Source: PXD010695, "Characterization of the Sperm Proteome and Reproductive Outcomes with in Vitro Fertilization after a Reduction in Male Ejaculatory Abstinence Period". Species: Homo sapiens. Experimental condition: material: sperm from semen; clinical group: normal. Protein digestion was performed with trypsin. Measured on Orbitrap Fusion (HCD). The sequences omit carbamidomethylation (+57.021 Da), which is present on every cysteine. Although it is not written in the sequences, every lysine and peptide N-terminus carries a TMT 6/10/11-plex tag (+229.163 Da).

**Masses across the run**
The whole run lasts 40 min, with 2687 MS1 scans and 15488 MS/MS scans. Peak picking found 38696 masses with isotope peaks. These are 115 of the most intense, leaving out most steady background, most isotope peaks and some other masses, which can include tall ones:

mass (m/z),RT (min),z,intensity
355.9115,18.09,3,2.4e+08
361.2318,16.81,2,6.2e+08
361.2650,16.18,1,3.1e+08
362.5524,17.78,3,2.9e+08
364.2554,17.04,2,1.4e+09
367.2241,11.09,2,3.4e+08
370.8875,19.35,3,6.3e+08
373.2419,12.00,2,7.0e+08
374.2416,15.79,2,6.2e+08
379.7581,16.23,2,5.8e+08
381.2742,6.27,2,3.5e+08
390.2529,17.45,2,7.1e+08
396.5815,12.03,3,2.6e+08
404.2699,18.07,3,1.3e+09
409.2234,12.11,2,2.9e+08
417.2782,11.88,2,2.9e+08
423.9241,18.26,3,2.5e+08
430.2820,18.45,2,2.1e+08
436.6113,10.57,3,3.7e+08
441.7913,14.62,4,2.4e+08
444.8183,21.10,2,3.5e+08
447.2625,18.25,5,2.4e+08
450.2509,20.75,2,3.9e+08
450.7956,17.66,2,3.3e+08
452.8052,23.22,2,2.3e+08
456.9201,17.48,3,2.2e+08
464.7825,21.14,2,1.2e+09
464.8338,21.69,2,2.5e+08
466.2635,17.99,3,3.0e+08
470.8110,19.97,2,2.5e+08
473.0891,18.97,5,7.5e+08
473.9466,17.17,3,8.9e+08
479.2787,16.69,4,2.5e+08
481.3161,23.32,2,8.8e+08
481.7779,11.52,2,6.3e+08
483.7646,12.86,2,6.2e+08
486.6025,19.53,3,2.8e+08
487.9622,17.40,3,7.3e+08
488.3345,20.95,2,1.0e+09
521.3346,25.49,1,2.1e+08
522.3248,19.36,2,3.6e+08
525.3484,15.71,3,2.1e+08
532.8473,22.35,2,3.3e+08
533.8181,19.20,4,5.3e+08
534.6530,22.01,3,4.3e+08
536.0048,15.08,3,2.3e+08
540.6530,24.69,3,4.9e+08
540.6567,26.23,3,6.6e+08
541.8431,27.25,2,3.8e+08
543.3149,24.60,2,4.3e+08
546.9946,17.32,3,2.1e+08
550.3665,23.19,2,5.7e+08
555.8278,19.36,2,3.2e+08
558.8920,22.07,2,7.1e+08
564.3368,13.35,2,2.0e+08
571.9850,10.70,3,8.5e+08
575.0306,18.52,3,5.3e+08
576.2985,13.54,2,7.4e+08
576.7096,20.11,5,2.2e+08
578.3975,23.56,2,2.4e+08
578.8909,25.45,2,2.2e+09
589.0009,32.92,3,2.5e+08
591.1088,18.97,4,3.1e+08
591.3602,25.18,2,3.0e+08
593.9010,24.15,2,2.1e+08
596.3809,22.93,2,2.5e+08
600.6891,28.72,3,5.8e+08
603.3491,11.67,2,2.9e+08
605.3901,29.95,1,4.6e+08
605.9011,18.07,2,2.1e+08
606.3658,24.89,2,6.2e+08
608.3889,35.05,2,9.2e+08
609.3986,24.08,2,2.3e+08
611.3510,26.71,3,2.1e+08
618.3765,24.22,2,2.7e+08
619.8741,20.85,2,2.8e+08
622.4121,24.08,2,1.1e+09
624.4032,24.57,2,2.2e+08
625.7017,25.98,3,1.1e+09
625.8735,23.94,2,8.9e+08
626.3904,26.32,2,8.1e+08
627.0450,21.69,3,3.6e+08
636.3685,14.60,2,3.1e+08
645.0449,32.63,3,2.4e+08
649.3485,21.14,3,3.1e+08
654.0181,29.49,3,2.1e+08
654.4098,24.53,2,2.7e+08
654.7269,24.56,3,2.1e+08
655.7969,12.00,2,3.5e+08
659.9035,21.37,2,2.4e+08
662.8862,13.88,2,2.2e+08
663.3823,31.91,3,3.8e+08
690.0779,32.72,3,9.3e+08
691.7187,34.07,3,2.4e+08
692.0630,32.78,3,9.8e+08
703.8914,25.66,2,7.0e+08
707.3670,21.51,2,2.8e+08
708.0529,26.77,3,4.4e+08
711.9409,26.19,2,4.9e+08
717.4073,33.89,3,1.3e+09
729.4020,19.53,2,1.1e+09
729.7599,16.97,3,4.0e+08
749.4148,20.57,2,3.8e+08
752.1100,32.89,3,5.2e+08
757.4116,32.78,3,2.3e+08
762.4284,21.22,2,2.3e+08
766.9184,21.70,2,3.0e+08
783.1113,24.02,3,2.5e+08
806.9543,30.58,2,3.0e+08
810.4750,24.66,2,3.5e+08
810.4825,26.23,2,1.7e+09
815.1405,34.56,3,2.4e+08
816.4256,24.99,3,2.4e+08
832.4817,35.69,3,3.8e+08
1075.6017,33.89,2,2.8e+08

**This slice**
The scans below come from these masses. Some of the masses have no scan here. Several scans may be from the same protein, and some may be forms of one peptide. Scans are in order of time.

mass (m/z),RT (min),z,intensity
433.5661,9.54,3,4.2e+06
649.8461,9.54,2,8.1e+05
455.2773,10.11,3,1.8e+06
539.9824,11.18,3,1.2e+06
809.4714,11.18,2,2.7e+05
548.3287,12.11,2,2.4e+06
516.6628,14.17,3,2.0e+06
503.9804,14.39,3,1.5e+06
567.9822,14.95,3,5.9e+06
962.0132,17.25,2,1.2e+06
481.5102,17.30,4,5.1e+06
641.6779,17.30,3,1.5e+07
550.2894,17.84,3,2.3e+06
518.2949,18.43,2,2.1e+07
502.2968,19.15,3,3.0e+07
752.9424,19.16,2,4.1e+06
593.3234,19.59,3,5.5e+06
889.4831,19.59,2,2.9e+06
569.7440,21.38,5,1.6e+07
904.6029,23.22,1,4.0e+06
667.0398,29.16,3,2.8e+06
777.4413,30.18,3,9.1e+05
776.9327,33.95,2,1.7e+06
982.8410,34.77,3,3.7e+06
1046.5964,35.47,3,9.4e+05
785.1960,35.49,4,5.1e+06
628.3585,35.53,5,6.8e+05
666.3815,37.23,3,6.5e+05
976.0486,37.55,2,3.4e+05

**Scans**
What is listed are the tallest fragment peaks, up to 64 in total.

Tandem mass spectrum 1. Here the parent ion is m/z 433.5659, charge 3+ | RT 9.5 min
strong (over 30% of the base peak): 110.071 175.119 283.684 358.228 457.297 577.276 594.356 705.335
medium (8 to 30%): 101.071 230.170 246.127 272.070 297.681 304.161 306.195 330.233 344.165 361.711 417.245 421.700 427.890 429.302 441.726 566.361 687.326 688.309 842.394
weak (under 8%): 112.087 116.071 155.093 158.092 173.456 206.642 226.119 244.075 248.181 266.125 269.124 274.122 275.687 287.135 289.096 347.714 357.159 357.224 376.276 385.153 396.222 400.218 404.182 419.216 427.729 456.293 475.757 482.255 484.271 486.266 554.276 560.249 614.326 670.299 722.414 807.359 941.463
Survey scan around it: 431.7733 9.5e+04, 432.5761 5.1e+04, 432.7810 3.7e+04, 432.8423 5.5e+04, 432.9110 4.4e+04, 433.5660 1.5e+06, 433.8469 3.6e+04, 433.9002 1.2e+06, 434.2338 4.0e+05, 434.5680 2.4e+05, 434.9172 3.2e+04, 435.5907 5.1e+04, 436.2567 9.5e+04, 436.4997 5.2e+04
Possible identities:
1. QVHQCIER | 99%
From: Protein FAM136A (FAM136A, Q96C01)
Annotation:
101.071,imm(Q)
110.071,imm(H)
112.087,imm(R-NH3)
158.092,y1-NH3+
175.119,y1+
230.170,intact tag
246.127,int CI-CO
266.125,int HQ
274.122,int CI
287.135,y2-NH3+
289.096,int QC
297.681,b3++
304.161,y2+
330.233,a1+
344.165,y5-H2O++
358.228,b1+
361.711,b4++
400.218,y3-NH3+
417.245,y3+
421.700,y6++
427.890,p-NH3+++
429.302,a2+
441.726,b5++
457.297,b2+
554.276,b7-NH3++
560.249,y4-NH3+
566.361,a3+
577.276,y4+
594.356,b3+
687.326,y5-H2O+
688.309,y5-NH3+
705.335,y5+
722.414,b4+
842.394,y6+
941.463,y7+

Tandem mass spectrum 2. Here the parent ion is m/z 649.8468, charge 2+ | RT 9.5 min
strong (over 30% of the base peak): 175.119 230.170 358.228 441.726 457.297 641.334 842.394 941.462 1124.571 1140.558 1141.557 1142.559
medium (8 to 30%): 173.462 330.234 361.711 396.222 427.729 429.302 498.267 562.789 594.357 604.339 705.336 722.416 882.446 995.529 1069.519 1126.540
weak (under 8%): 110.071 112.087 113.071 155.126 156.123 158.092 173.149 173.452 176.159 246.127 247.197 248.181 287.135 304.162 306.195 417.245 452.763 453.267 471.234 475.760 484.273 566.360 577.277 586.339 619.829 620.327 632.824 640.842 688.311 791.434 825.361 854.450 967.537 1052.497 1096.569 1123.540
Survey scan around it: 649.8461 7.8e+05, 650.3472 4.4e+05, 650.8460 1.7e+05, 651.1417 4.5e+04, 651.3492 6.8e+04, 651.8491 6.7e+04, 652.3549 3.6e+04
The same neutral mass as scan 1, in a different charge state and at about the same time. Recurring here: scan 1's b5++, y1+, y2+, y3+, y4+, y5+, y6+ and y7+.
Possible identities:
1. QVHQCIER | 99%
From: Protein FAM136A (FAM136A, Q96C01)
Annotation:
110.071,imm(H)
112.087,imm(R-NH3)
158.092,y1-NH3+
175.119,y1+
230.170,intact tag
287.135,y2-NH3+
304.162,y2+
330.234,a1+
358.228,b1+
361.711,b4++
417.245,y3+
429.302,a2+
441.726,b5++
457.297,b2+
471.234,y7++
498.267,b6++
562.789,b7++
566.360,a3+
577.277,y4+
594.357,b3+
640.842,p-H2O++
641.334,p-NH3++
688.311,y5-NH3+
705.336,y5+
722.416,b4+
825.361,y6-NH3+
842.394,y6+
854.450,a5+
882.446,b5+
941.462,y7+
967.537,a6+
995.529,b6+
1124.571,b7+

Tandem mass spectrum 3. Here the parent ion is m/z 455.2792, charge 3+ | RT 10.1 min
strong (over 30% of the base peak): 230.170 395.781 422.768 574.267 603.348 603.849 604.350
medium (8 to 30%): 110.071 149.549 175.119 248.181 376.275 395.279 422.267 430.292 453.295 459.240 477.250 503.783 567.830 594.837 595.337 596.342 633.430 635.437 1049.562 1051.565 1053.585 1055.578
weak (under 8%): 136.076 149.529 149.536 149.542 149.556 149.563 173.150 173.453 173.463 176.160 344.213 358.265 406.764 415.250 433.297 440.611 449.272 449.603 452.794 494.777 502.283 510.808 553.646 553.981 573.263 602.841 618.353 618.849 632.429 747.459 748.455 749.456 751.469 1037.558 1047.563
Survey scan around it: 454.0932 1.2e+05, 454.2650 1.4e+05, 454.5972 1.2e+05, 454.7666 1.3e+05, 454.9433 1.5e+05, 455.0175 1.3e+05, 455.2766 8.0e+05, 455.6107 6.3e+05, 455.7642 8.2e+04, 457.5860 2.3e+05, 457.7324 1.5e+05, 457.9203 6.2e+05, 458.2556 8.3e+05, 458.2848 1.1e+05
Possible identities: unknown

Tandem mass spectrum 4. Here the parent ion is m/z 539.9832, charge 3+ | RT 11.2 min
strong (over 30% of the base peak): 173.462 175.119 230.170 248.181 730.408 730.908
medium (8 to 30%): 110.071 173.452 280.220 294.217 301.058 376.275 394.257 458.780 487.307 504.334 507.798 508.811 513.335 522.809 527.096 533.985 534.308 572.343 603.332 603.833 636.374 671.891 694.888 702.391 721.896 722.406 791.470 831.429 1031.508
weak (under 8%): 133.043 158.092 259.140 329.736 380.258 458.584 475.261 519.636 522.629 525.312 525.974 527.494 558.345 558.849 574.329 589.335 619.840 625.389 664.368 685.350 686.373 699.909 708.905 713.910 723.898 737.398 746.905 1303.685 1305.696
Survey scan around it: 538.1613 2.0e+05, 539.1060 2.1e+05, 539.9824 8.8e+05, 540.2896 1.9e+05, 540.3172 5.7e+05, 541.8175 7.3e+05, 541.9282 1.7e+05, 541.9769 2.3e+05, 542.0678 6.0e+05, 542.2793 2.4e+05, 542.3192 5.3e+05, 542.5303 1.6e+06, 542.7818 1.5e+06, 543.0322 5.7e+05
Possible identities:
1. KAEEQVQATR | 99%
From: Tax1-binding protein 1 (TAX1BP1, Q86VP1)
Annotation:
158.092,y1-NH3+
175.119,y1+
230.170,intact tag
259.140,y2-NH3+
294.217,b1++
329.736,b2++
394.257,b3++
458.780,b4++
475.261,y4+
522.809,b5++
533.985,p-H2O+++
534.308,p-NH3+++
572.343,b6++
574.329,y5+
636.374,b7++
671.891,b8++
702.391,y6+
713.910,b9-NH3++
722.406,b9++
831.429,y7+
1031.508,y9+

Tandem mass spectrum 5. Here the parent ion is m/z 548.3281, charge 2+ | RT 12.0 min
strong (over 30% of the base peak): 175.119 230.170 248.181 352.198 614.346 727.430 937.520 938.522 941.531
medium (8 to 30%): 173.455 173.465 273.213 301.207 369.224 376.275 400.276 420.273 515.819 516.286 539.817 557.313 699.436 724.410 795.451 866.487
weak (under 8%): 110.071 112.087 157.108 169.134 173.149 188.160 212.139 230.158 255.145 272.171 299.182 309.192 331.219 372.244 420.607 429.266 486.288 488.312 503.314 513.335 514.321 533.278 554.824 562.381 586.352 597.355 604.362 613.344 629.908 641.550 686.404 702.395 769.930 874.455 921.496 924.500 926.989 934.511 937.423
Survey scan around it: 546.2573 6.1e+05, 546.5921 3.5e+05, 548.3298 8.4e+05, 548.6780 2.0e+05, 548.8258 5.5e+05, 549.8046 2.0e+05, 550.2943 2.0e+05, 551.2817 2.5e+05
Possible identities:
1. AAGGQLPPR | 99%
From: Leucine-rich repeat-containing protein 47 (LRRC47, Q8N1G4)
Annotation:
112.087,imm(R-NH3)
157.108,y1-H2O+
175.119,y1+
230.170,intact tag
255.145,y2-NH3+
272.171,y2+
273.213,a1+
301.207,b1+
352.198,y3-NH3+
369.224,y3+
372.244,b2+
429.266,b3+
486.288,b4+
539.817,p-NH3++
586.352,a5+
614.346,b5+
699.436,a6+
724.410,y7+
727.430,b6+
795.451,y8+

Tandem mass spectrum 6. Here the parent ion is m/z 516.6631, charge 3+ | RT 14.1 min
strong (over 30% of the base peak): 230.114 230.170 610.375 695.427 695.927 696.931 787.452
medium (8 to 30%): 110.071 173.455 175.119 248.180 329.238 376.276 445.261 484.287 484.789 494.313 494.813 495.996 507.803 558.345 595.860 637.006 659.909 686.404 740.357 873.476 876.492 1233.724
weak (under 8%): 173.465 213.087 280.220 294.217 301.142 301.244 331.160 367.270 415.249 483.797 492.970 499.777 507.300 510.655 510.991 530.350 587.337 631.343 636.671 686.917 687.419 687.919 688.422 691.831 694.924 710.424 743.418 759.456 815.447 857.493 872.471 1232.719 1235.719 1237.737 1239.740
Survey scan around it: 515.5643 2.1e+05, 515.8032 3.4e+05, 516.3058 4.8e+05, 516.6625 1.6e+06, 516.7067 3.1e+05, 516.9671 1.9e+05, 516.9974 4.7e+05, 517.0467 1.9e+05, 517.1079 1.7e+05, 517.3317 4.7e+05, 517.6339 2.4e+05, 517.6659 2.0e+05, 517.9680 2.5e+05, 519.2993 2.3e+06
Possible identities:
1. VSGNVEKK | 99%
From: Exportin-2 (CSE1L, P55060)
Annotation:
230.170,intact tag
301.244,a1+
329.238,b1+
367.270,y2++
376.276,y1+
510.655,p-H2O+++
510.991,p-NH3+++
558.345,y6-NH3++
587.337,b4+
610.375,y7++
686.404,b5+
787.452,a6+
815.447,b6+

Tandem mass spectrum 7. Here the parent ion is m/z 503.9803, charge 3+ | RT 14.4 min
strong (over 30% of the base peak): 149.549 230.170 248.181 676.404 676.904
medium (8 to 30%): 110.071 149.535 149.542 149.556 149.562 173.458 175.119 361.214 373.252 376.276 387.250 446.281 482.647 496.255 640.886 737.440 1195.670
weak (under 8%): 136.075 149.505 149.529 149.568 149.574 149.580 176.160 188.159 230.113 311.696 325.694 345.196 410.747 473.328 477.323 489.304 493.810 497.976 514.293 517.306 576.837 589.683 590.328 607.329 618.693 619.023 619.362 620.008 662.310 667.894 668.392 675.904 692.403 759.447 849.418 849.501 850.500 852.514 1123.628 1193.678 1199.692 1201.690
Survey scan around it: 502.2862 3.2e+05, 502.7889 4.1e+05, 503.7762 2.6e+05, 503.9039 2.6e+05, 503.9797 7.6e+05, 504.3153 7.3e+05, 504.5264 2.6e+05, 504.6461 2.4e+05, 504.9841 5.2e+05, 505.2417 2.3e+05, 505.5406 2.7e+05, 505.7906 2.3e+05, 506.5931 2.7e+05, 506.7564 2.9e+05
Possible identities:
1. GKEPYTK | 80%
2. another sequence or form | 20%
From: Tetratricopeptide repeat protein 21B (TTC21B, Q7Z4L5), if the peptide is right
Annotation:
136.075,imm(Y)
230.170,intact tag
376.276,y1+
387.250,b3++
477.323,y2+
497.976,p-H2O+++
517.306,b5++
737.440,y4+

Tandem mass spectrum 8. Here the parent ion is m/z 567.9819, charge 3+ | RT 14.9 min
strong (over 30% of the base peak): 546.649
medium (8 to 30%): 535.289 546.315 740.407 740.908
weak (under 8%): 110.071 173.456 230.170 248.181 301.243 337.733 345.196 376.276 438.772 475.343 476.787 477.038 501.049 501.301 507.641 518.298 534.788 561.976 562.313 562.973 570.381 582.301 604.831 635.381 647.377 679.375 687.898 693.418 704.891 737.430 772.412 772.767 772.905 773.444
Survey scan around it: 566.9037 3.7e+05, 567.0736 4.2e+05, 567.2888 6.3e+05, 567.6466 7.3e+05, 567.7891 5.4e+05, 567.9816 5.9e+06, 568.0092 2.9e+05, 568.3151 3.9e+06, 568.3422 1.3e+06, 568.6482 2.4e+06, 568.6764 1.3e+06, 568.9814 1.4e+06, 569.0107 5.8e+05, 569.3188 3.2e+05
Possible identities:
1. DKM[Oxidation]CSMVK | 80%
2. DKMCSM[Oxidation]VK | 5%
The fragments leave the site open.
From: Small ribosomal subunit protein eS1 (RPS3A, P61247)
Annotation under the best match:
230.170,intact tag
345.196,b1+
376.276,y1+
475.343,y2+
546.649,p-CH4SO+++
561.976,p-H2O+++
562.313,p-H2O+++ M+1
647.377,y7-CH4SO++
679.375,y7++
693.418,y4+

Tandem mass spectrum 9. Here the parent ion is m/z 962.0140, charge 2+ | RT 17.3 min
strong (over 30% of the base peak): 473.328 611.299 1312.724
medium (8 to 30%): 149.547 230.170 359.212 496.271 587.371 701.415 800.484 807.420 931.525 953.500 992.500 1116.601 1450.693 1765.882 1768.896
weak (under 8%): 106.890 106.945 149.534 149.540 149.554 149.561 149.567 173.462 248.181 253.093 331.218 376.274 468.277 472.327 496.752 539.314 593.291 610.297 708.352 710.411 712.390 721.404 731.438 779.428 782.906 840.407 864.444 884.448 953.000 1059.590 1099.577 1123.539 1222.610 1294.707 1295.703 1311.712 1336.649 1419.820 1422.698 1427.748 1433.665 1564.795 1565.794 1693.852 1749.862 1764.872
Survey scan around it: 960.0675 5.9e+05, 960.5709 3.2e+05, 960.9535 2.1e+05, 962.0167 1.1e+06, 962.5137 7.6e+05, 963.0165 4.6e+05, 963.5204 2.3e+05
Possible identities:
1. EHDPVGQMVNNPK | 99%
From: Exportin-2 (CSE1L, P55060)
Annotation:
230.170,intact tag
253.093,int HD
331.218,a1+
359.212,b1+
376.274,y1+
468.277,a2+
473.328,y2+
496.271,b2+
496.752,b7++
587.371,y3+
593.291,b3-H2O+
611.299,b3+
701.415,y4+
708.352,b4+
779.428,a5+
782.906,y12++
800.484,y5+
807.420,b5+
864.444,b6+
931.525,y6+
953.000,p-H2O++
953.500,p-NH3++
992.500,b7+
1059.590,y7+
1099.577,y8-NH3+
1116.601,y8+
1123.539,b8+
1222.610,b9+
1295.703,y10-NH3+
1312.724,y10+
1336.649,b10+
1422.698,a11+
1427.748,y11+
1433.665,b11-NH3+
1450.693,b11+

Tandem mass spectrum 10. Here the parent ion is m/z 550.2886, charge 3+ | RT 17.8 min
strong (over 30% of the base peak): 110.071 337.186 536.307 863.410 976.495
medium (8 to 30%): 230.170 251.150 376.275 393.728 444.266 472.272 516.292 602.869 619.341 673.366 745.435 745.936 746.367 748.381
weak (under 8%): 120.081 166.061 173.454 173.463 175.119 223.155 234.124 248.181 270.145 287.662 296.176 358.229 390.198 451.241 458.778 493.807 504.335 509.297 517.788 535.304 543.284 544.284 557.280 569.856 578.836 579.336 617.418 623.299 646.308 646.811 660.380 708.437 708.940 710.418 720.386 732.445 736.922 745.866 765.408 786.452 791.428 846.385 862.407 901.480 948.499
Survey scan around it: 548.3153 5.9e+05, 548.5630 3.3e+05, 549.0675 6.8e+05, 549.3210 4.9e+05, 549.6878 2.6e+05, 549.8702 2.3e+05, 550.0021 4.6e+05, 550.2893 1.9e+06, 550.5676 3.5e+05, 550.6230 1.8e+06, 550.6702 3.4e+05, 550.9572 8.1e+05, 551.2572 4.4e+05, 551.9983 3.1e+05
Possible identities:
1. QNFEDLHCK | 99%
From: Rab GTPase-activating protein 1 (RABGAP1, Q9Y3P9)
Annotation:
110.071,imm(H)
120.081,imm(F)
223.155,int LH-CO
230.170,intact tag
251.150,int LH
337.186,y3++
358.229,b1+
376.275,y1+
393.728,y4++
451.241,y5++
472.272,b2+
536.307,y2+
544.284,p-H2O+++
557.280,b7++
619.341,b3+
673.366,y3+
720.386,a4+
748.381,b4+
786.452,y4+
846.385,b5-NH3+
863.410,b5+
901.480,y5+
948.499,a6+
976.495,b6+

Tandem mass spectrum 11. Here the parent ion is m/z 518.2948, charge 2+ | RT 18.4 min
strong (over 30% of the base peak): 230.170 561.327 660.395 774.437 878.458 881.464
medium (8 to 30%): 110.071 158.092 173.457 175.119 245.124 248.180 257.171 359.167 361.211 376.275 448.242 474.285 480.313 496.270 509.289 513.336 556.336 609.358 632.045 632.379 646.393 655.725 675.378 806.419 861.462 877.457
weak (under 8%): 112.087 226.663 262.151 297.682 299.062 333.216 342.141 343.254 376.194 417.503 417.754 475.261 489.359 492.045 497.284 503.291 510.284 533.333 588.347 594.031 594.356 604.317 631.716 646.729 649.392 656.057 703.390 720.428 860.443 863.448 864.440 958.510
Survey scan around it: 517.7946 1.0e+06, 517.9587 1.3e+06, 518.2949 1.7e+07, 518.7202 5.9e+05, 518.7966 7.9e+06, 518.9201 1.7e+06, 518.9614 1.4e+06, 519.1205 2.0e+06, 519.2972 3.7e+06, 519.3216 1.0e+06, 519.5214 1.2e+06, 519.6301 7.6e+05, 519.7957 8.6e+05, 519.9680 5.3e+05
Possible identities:
1. MSLVNSR | 99%
From: Cystatin-S (CST4, P01036) (or a close relative)
Annotation:
112.087,imm(R-NH3)
158.092,y1-NH3+
175.119,y1+
230.170,intact tag
245.124,y2-NH3+
262.151,y2+
333.216,a1+
359.167,y3-NH3+
361.211,b1+
376.194,y3+
448.242,b2+
475.261,y4+
509.289,p-H2O++
533.333,a3+
561.327,b3+
588.347,y5+
660.395,b4+
675.378,y6+
774.437,b5+
861.462,b6+

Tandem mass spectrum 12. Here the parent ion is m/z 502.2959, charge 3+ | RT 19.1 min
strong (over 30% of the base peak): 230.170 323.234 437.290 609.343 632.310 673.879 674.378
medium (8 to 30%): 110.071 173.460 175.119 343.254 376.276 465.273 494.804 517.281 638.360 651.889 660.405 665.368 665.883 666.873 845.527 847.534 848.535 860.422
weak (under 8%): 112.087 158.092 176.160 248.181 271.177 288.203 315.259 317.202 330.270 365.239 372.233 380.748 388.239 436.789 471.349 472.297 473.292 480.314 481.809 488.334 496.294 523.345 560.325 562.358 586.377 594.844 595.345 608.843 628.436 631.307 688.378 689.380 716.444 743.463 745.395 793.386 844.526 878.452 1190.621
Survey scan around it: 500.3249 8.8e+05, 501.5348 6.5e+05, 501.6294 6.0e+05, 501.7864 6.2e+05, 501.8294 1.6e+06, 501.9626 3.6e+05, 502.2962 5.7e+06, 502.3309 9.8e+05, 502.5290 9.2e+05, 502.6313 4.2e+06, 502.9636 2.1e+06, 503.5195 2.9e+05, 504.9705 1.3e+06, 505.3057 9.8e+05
Possible identities:
1. SAEDLDKLR | 99%
From: Glutathione S-transferase A1 (GSTA1, P08263) (or a close relative)
Annotation:
112.087,imm(R-NH3)
158.092,y1-NH3+
175.119,y1+
230.170,intact tag
271.177,y2-NH3+
288.203,y2+
317.202,b1+
323.234,y3++
372.233,y4-NH3++
380.748,y4++
388.239,b2+
437.290,y5++
471.349,int KL
473.292,int DK
494.804,y6++
496.294,p-H2O+++
517.281,b3+
586.377,int LDK
594.844,y8++
595.345,y8++ M+1
609.343,b7++
628.436,y3-NH3+
632.310,b4+
665.883,b8++
743.463,y4-NH3+
745.395,b5+
860.422,b6+

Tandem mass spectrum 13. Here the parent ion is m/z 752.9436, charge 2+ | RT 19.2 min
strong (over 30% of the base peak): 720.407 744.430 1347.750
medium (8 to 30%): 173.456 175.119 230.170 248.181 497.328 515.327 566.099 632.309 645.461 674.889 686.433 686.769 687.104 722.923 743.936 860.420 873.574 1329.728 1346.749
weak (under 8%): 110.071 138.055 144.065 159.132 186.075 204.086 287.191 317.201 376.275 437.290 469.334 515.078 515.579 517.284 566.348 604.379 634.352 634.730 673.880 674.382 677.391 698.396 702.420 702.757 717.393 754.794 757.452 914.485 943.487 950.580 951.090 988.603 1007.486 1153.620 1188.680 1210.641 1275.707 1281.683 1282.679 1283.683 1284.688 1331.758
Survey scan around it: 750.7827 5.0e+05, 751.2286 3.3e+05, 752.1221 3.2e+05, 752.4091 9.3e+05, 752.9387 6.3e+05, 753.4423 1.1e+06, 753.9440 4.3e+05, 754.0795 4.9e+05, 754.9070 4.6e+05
The same neutral mass as scan 12, at another charge and at about the same time. Shared peaks include that scan's b1+, b3+, b4+, b6+, y1+ and y5++.
Possible identities:
1. SAEDLDKLR | 99%
From: Glutathione S-transferase A1 (GSTA1, P08263) (or a close relative)
Annotation:
175.119,y1+
230.170,intact tag
317.201,b1+
437.290,y5++
517.284,b3+
632.309,b4+
645.461,y3+
743.936,p-H2O++
744.430,p-NH3++
860.420,b6+
873.574,y5+
988.603,y6+
1188.680,y8+

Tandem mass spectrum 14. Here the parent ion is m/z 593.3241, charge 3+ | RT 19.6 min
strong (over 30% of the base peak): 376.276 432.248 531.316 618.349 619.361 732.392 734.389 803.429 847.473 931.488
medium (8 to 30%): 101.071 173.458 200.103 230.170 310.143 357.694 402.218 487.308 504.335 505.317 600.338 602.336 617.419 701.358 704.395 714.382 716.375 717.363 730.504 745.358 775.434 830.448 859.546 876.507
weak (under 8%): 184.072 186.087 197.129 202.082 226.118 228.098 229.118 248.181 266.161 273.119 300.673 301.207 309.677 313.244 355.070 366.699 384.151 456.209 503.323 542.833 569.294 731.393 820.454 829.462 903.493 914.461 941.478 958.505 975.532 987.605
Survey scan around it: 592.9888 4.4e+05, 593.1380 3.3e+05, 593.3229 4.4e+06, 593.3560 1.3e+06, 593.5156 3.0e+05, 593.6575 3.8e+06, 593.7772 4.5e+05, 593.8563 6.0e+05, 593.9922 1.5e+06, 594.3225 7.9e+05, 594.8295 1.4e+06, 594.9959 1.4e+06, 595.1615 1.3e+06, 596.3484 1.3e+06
Possible identities:
1. AMVSNAQLDNEK | 99%
From: Leucine-rich repeat flightless-interacting protein 1 (LRRFIP1, Q32MZ4) (or a close relative)
Annotation:
101.071,imm(Q)
184.072,int SN-H2O
186.087,int NA
200.103,int AQ
202.082,int SN
229.118,int LD
230.170,intact tag
273.119,int SNA
301.207,b1+
376.276,y1+
432.248,b2+
487.308,y2-H2O+
503.323,a3+
505.317,y2+
531.316,b3+
600.338,b4-H2O+
602.336,y3-NH3+
618.349,b4+
619.361,y3+
704.395,a5+
714.382,b5-H2O+
716.375,y4-H2O+
717.363,y4-NH3+
732.392,b5+
734.389,y4+
775.434,a6+
803.429,b6+
829.462,y5-H2O+
830.448,y5-NH3+
847.473,y5+
903.493,a7+
914.461,b7-NH3+
931.488,b7+
958.505,y6-NH3+
975.532,y6+

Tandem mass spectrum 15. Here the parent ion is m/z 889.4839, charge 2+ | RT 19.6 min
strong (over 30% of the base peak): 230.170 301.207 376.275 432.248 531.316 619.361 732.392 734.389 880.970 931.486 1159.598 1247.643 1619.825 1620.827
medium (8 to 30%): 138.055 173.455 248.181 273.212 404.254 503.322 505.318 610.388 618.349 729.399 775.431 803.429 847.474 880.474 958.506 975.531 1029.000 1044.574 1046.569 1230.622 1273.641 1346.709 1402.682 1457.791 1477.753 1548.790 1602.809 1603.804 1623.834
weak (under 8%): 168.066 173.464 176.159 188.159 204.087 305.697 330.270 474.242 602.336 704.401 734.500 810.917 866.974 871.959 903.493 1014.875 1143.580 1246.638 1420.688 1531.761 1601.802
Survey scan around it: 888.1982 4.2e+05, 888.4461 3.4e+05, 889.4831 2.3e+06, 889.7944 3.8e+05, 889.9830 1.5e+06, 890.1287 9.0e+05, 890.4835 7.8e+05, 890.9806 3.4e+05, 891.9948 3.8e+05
Same neutral mass as scan 14, in a different charge state and at about the same time. The peaks in common include that scan's b6+, b7+, y1+, y2+, y3+, y4+, y5+ and y6+.
Possible identities:
1. AMVSNAQLDNEK | 99%
From: Leucine-rich repeat flightless-interacting protein 1 (LRRFIP1, Q32MZ4) (or a close relative)
Annotation:
230.170,intact tag
273.212,a1+
301.207,b1+
376.275,y1+
404.254,a2+
432.248,b2+
503.322,a3+
505.318,y2+
531.316,b3+
602.336,y3-NH3+
618.349,b4+
619.361,y3+
704.401,a5+
732.392,b5+
734.389,y4+
775.431,a6+
803.429,b6+
847.474,y5+
880.474,p-H2O++
880.970,p-NH3++
903.493,a7+
931.486,b7+
958.506,y6-NH3+
975.531,y6+
1044.574,b8+
1046.569,y7+
1143.580,y8-NH3+
1159.598,b9+
1230.622,y9-NH3+
1247.643,y9+
1273.641,b10+
1346.709,y10+
1402.682,b11+
1477.753,y11+

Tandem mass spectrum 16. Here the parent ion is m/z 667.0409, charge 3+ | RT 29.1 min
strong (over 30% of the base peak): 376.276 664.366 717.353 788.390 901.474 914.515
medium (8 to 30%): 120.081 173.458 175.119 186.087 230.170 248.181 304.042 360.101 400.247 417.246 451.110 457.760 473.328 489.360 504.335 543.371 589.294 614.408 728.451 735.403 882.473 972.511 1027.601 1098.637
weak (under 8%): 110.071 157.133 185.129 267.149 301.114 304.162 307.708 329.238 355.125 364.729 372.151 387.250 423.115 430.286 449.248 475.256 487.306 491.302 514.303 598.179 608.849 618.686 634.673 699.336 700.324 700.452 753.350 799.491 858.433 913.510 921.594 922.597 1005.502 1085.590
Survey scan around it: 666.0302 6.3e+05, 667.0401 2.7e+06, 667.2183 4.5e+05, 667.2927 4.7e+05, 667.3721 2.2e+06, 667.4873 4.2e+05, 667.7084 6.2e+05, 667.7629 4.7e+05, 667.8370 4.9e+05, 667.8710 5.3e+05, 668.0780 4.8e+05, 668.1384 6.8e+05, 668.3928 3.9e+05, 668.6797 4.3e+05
Possible identities:
1. VTIANADLALAQGDIER | 99%
From: Tetratricopeptide repeat protein 21B (TTC21B, Q7Z4L5)
Annotation:
157.133,int IA-CO
175.119,y1+
185.129,int IA
186.087,int AN
230.170,intact tag
301.114,int NAD
304.162,y2+
329.238,b1+
372.151,int ANAD
417.246,y3+
430.286,b2+
543.371,b3+
589.294,y5+
614.408,b4+
699.336,y6-H2O+
700.324,y6-NH3+
700.452,a5+
717.353,y6+
728.451,b5+
788.390,y7+
799.491,b6+
901.474,y8+
914.515,b7+
972.511,y9+
1027.601,b8+
1085.590,y10+
1098.637,b9+

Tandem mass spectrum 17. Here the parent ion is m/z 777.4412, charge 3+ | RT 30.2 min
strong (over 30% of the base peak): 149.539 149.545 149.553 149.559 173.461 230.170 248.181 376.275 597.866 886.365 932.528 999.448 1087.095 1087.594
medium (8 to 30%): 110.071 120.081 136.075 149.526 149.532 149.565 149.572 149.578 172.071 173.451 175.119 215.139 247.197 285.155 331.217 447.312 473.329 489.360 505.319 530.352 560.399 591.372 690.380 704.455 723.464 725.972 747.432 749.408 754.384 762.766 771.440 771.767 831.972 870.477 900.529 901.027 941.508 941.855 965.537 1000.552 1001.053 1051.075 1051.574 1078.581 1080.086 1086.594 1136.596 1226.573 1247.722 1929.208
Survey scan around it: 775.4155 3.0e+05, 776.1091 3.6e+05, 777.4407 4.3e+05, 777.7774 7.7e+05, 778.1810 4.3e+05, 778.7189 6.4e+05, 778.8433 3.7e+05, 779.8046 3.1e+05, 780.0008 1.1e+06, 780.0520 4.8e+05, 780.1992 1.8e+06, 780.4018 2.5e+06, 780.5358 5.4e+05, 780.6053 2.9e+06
Possible identities:
1. TFLIEGMDKNAFEK | 99%
From: UDP-glucose:glycoprotein glucosyltransferase 2 (UGGT2, Q9NYU1)
Annotation:
120.081,imm(F)
230.170,intact tag
331.217,b1+
376.275,y1+
505.319,y2+
591.372,b3+
597.866,y6++
704.455,b4+
747.432,b9++
749.408,y9++
771.440,p-H2O+++
771.767,p-NH3+++
870.477,y11++
1000.552,y13++
1001.053,y13++ M+1
1136.596,b8+

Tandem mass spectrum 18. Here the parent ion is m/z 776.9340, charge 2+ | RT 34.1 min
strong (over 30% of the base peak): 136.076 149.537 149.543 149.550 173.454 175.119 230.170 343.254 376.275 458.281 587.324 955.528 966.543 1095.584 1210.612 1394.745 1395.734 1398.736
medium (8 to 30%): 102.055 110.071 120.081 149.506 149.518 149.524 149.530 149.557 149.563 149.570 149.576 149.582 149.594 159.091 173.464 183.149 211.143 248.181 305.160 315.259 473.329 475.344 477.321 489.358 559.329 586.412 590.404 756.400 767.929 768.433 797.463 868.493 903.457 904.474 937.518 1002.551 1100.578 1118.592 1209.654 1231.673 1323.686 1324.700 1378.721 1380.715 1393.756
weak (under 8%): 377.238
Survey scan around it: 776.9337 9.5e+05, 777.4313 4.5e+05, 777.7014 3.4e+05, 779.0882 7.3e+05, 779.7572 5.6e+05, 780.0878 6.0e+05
Possible identities:
1. LDEPLASYIFR | 99%
From: PAS domain-containing serine/threonine-protein kinase (PASK, Q96RG2)
Annotation:
102.055,imm(E)
120.081,imm(F)
136.076,imm(Y)
175.119,y1+
183.149,int PL-CO
211.143,int PL
230.170,intact tag
305.160,y2-NH3+
315.259,a1+
343.254,b1+
458.281,b2+
559.329,a3+
587.324,b3+
756.400,y6+
767.929,p-H2O++
768.433,p-H2O++ M+1
797.463,b5+
868.493,b6+
937.518,b7-H2O+
955.528,b7+
966.543,y8+
1095.584,y9+
1100.578,b8-H2O+
1118.592,b8+
1210.612,y10+
1231.673,b9+

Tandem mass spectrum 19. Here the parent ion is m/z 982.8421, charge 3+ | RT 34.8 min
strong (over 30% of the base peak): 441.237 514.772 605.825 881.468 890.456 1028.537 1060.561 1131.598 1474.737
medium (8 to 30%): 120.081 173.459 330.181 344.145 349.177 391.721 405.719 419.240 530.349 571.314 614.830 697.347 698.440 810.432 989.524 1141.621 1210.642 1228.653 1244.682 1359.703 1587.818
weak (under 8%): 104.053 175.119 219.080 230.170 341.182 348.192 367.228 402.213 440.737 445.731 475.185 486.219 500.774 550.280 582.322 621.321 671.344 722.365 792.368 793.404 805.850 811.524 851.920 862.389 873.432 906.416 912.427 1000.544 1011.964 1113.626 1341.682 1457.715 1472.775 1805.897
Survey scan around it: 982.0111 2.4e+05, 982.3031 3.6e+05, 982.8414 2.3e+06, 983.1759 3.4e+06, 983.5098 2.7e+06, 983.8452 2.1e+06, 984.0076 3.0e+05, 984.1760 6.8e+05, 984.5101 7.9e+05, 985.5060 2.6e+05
Possible identities:
1. HSQDLAFLSMLNDIAAVPATAMPFR with an M+1 precursor | 90%
From: Fatty acid synthase (FASN, P49327)
Annotation:
104.053,imm(M)
120.081,imm(F)
175.119,y1+
219.080,int SM
230.170,intact tag
330.181,int FLS-H2O
341.182,int PATA
348.192,int FLS
349.177,b4++
367.228,b1+
402.213,y3-NH3+
405.719,b5++
419.240,y3+
441.237,b6++
445.731,y8++
514.772,b7++
550.280,y4+
571.314,b8++
582.322,b3+
605.825,b9-H2O++
614.830,b9++
621.321,y5+
671.344,b10-H2O++
697.347,b4+
722.365,y6+
793.404,y7+
810.432,b5+
873.432,y8-NH3+
881.468,b6+
890.456,y8+
989.524,y9+
1000.544,a7+
1028.537,b7+
1060.561,y10+
1113.626,a8+
1131.598,y11+
1141.621,b8+
1210.642,b9-H2O+
1228.653,b9+
1244.682,y12+
1341.682,b10-H2O+
1359.703,b10+
1472.775,b11+

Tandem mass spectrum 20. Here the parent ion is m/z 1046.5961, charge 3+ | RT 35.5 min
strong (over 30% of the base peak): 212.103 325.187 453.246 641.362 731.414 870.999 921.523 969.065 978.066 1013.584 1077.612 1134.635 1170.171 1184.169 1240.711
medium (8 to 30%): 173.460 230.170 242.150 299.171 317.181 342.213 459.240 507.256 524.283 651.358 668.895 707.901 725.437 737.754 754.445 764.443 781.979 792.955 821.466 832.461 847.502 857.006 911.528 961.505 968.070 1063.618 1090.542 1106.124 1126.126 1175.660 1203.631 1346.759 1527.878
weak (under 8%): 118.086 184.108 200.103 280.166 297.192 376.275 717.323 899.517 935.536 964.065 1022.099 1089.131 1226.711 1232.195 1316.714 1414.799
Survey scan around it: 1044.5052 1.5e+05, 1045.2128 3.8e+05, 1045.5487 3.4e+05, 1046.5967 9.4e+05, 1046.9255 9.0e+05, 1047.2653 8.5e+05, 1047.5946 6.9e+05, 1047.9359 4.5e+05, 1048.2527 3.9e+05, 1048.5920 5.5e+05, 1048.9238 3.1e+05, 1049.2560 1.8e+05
Possible identities:
1. ICKPLHELIMQLLEETPEEK | 99%
From: Platelet-activating factor acetylhydrolase IB subunit alpha2 (PAFAH1B2, P68402)
Annotation:
230.170,intact tag
376.275,y1+
668.895,b7++
725.437,b8++
731.414,y4+
781.979,b9++
832.461,y5+
847.502,b10++
911.528,b11++
961.505,y6+
968.070,b12++
1089.131,b14++
1090.542,y7+
1203.631,y8+
1316.714,y9+

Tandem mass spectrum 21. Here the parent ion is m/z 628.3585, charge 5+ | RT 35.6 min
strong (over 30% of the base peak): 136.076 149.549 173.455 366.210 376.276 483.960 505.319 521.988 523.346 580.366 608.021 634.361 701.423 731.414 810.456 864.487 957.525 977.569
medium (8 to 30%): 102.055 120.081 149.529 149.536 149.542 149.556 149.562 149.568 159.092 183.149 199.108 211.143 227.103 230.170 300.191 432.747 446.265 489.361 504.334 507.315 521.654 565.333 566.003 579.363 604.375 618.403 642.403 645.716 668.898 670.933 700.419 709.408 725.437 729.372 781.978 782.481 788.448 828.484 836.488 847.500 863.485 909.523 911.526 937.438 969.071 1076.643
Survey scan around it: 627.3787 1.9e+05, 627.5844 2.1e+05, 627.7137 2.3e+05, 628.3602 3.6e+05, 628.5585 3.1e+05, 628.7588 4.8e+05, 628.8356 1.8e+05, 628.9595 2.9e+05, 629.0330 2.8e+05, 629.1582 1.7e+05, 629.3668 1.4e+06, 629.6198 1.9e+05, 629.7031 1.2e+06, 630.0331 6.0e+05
Same neutral mass as scan 20, in a different charge state and at about the same time. Shared peaks include that scan's b7++, b8++, b9++, b10++, b11++, y1+ and y4+.
Possible identities:
1. ICKPLHELIMQLLEETPEEK | 99%
From: Platelet-activating factor acetylhydrolase IB subunit alpha2 (PAFAH1B2, P68402)
Annotation:
102.055,imm(E)
230.170,intact tag
366.210,y4++
376.276,y1+
446.265,b7+++
483.960,b8+++
505.319,y2+
521.654,b9+++
521.988,b9+++ M+1
565.333,b10+++
604.375,b6++
608.021,b11+++
634.361,y3+
645.716,b12+++
668.898,b7++
725.437,b8++
731.414,y4+
781.978,b9++
782.481,b9++ M+1
847.500,b10++
911.526,b11++

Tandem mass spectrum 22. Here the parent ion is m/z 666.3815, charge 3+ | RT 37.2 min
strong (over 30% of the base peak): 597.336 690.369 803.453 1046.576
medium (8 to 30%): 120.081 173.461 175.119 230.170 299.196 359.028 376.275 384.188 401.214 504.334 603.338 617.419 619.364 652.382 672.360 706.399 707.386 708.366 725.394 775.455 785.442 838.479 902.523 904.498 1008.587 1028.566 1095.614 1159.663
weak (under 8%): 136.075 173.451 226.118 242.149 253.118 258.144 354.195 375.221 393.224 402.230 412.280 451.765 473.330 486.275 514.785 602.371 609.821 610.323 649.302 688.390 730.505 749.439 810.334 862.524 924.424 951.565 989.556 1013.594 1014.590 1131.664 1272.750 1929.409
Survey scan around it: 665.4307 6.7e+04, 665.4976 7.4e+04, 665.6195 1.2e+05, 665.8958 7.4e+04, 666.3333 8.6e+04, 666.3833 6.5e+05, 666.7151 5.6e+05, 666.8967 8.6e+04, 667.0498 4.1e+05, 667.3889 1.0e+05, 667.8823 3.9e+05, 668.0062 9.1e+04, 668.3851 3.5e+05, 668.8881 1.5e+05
Possible identities:
1. ELMSLVSGLLQPVPER | 99%
From: PAS domain-containing serine/threonine-protein kinase (PASK, Q96RG2)
Annotation:
175.119,y1+
226.118,int QP
230.170,intact tag
242.149,int LQ
258.144,int SGL
354.195,y6-H2O++
384.188,y3-NH3+
401.214,y3+
597.336,y5+
603.338,b3+
672.360,b4-H2O+
690.369,b4+
707.386,y6-H2O+
708.366,y6-NH3+
725.394,y6+
775.455,a5+
785.442,b5-H2O+
803.453,b5+
838.479,y7+
902.523,b6+
951.565,y8+
989.556,b7+
1008.587,y9+
1028.566,b8-H2O+
1046.576,b8+
1095.614,y10+
1131.664,a9+
1159.663,b9+
1272.750,b10+

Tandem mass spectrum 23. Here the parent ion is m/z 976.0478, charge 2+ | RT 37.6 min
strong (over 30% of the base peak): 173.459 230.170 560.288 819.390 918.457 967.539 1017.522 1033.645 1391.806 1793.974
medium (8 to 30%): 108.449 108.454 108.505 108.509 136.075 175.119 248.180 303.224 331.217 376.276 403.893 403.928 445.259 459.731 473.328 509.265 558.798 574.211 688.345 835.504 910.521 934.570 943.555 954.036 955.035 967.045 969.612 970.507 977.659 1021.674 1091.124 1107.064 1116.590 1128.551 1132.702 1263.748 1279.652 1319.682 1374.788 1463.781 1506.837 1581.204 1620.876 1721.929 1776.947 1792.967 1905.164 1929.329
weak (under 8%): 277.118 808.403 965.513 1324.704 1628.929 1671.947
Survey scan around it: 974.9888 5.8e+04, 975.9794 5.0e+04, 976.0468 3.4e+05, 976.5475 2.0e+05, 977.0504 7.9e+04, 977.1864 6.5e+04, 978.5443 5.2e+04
Possible identities:
1. TNDQMVVVYLASLIR | 99%
From: 26S proteasome non-ATPase regulatory subunit 7 (PSMD7, P51665)
Annotation:
136.075,imm(Y)
175.119,y1+
230.170,intact tag
303.224,a1+
331.217,b1+
445.259,b2+
560.288,b3+
688.345,b4+
819.390,b5+
835.504,y7+
918.457,b6+
934.570,y8+
967.045,p-H2O++
967.539,p-NH3++
1017.522,b7+
1033.645,y9+
1116.590,b8+
1132.702,y10+
1263.748,y11+
1279.652,b9+
1374.788,y12-NH3+
1391.806,y12+
1463.781,b11+
1506.837,y13+
1620.876,y14+

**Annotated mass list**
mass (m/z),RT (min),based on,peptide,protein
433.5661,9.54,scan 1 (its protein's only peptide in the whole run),QVHQCIER,FAM136A (rests on one peptide)
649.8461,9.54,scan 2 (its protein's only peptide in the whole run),QVHQCIER,FAM136A (rests on one peptide)
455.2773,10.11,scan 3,unlabelled,-
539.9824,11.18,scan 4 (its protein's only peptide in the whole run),KAEEQVQATR,TAX1BP1 (rests on one peptide)
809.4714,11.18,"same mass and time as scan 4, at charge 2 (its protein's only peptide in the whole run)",KAEEQVQATR,TAX1BP1 (rests on one peptide)
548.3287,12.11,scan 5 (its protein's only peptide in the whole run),AAGGQLPPR,LRRC47 (rests on one peptide)
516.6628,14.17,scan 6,VSGNVEKK,CSE1L
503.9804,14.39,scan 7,GKEPYTK (uncertain),"TTC21B, if the peptide is right"
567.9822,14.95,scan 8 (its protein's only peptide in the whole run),DKM[Oxidation]CSMVK (site uncertain),RPS3A (rests on one peptide)
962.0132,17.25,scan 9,EHDPVGQMVNNPK,CSE1L
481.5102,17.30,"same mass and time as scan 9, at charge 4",EHDPVGQMVNNPK,CSE1L
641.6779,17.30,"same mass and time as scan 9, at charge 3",EHDPVGQMVNNPK,CSE1L
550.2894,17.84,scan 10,QNFEDLHCK,RABGAP1
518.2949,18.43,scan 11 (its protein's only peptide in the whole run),MSLVNSR,CST4 (or a close relative) (rests on one peptide)
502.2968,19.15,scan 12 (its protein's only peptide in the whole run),SAEDLDKLR,GSTA1 (or a close relative) (rests on one peptide)
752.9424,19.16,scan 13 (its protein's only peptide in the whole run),SAEDLDKLR,GSTA1 (or a close relative) (rests on one peptide)
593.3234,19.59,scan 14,AMVSNAQLDNEK,LRRFIP1 (or a close relative)
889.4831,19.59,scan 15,AMVSNAQLDNEK,LRRFIP1 (or a close relative)
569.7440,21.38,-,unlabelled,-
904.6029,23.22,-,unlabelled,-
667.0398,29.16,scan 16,VTIANADLALAQGDIER,TTC21B
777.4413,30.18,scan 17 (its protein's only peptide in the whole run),TFLIEGMDKNAFEK,UGGT2 (rests on one peptide)
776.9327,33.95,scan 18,LDEPLASYIFR,PASK
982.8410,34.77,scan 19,HSQDLAFLSMLNDIAAVPATAMPFR with an M+1 precursor,FASN
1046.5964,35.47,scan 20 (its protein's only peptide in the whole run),ICKPLHELIMQLLEETPEEK,PAFAH1B2 (rests on one peptide)
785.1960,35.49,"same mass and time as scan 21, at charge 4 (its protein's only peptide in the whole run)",ICKPLHELIMQLLEETPEEK,PAFAH1B2 (rests on one peptide)
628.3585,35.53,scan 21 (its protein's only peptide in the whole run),ICKPLHELIMQLLEETPEEK,PAFAH1B2 (rests on one peptide)
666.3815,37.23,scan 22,ELMSLVSGLLQPVPER,PASK
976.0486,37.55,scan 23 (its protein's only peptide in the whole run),TNDQMVVVYLASLIR,PSMD7 (rests on one peptide)

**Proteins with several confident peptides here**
- Scans 6 and 9: 2 peptides of Exportin-2 (CSE1L, P55060). These scans cover residues 833-840 and 913-925 of its 971 residues.
- Scans 18 and 22: 2 peptides of PAS domain-containing serine/threonine-protein kinase (PASK, Q96RG2). These scans cover residues 1100-1110 and 1223-1238 of its 1323 residues.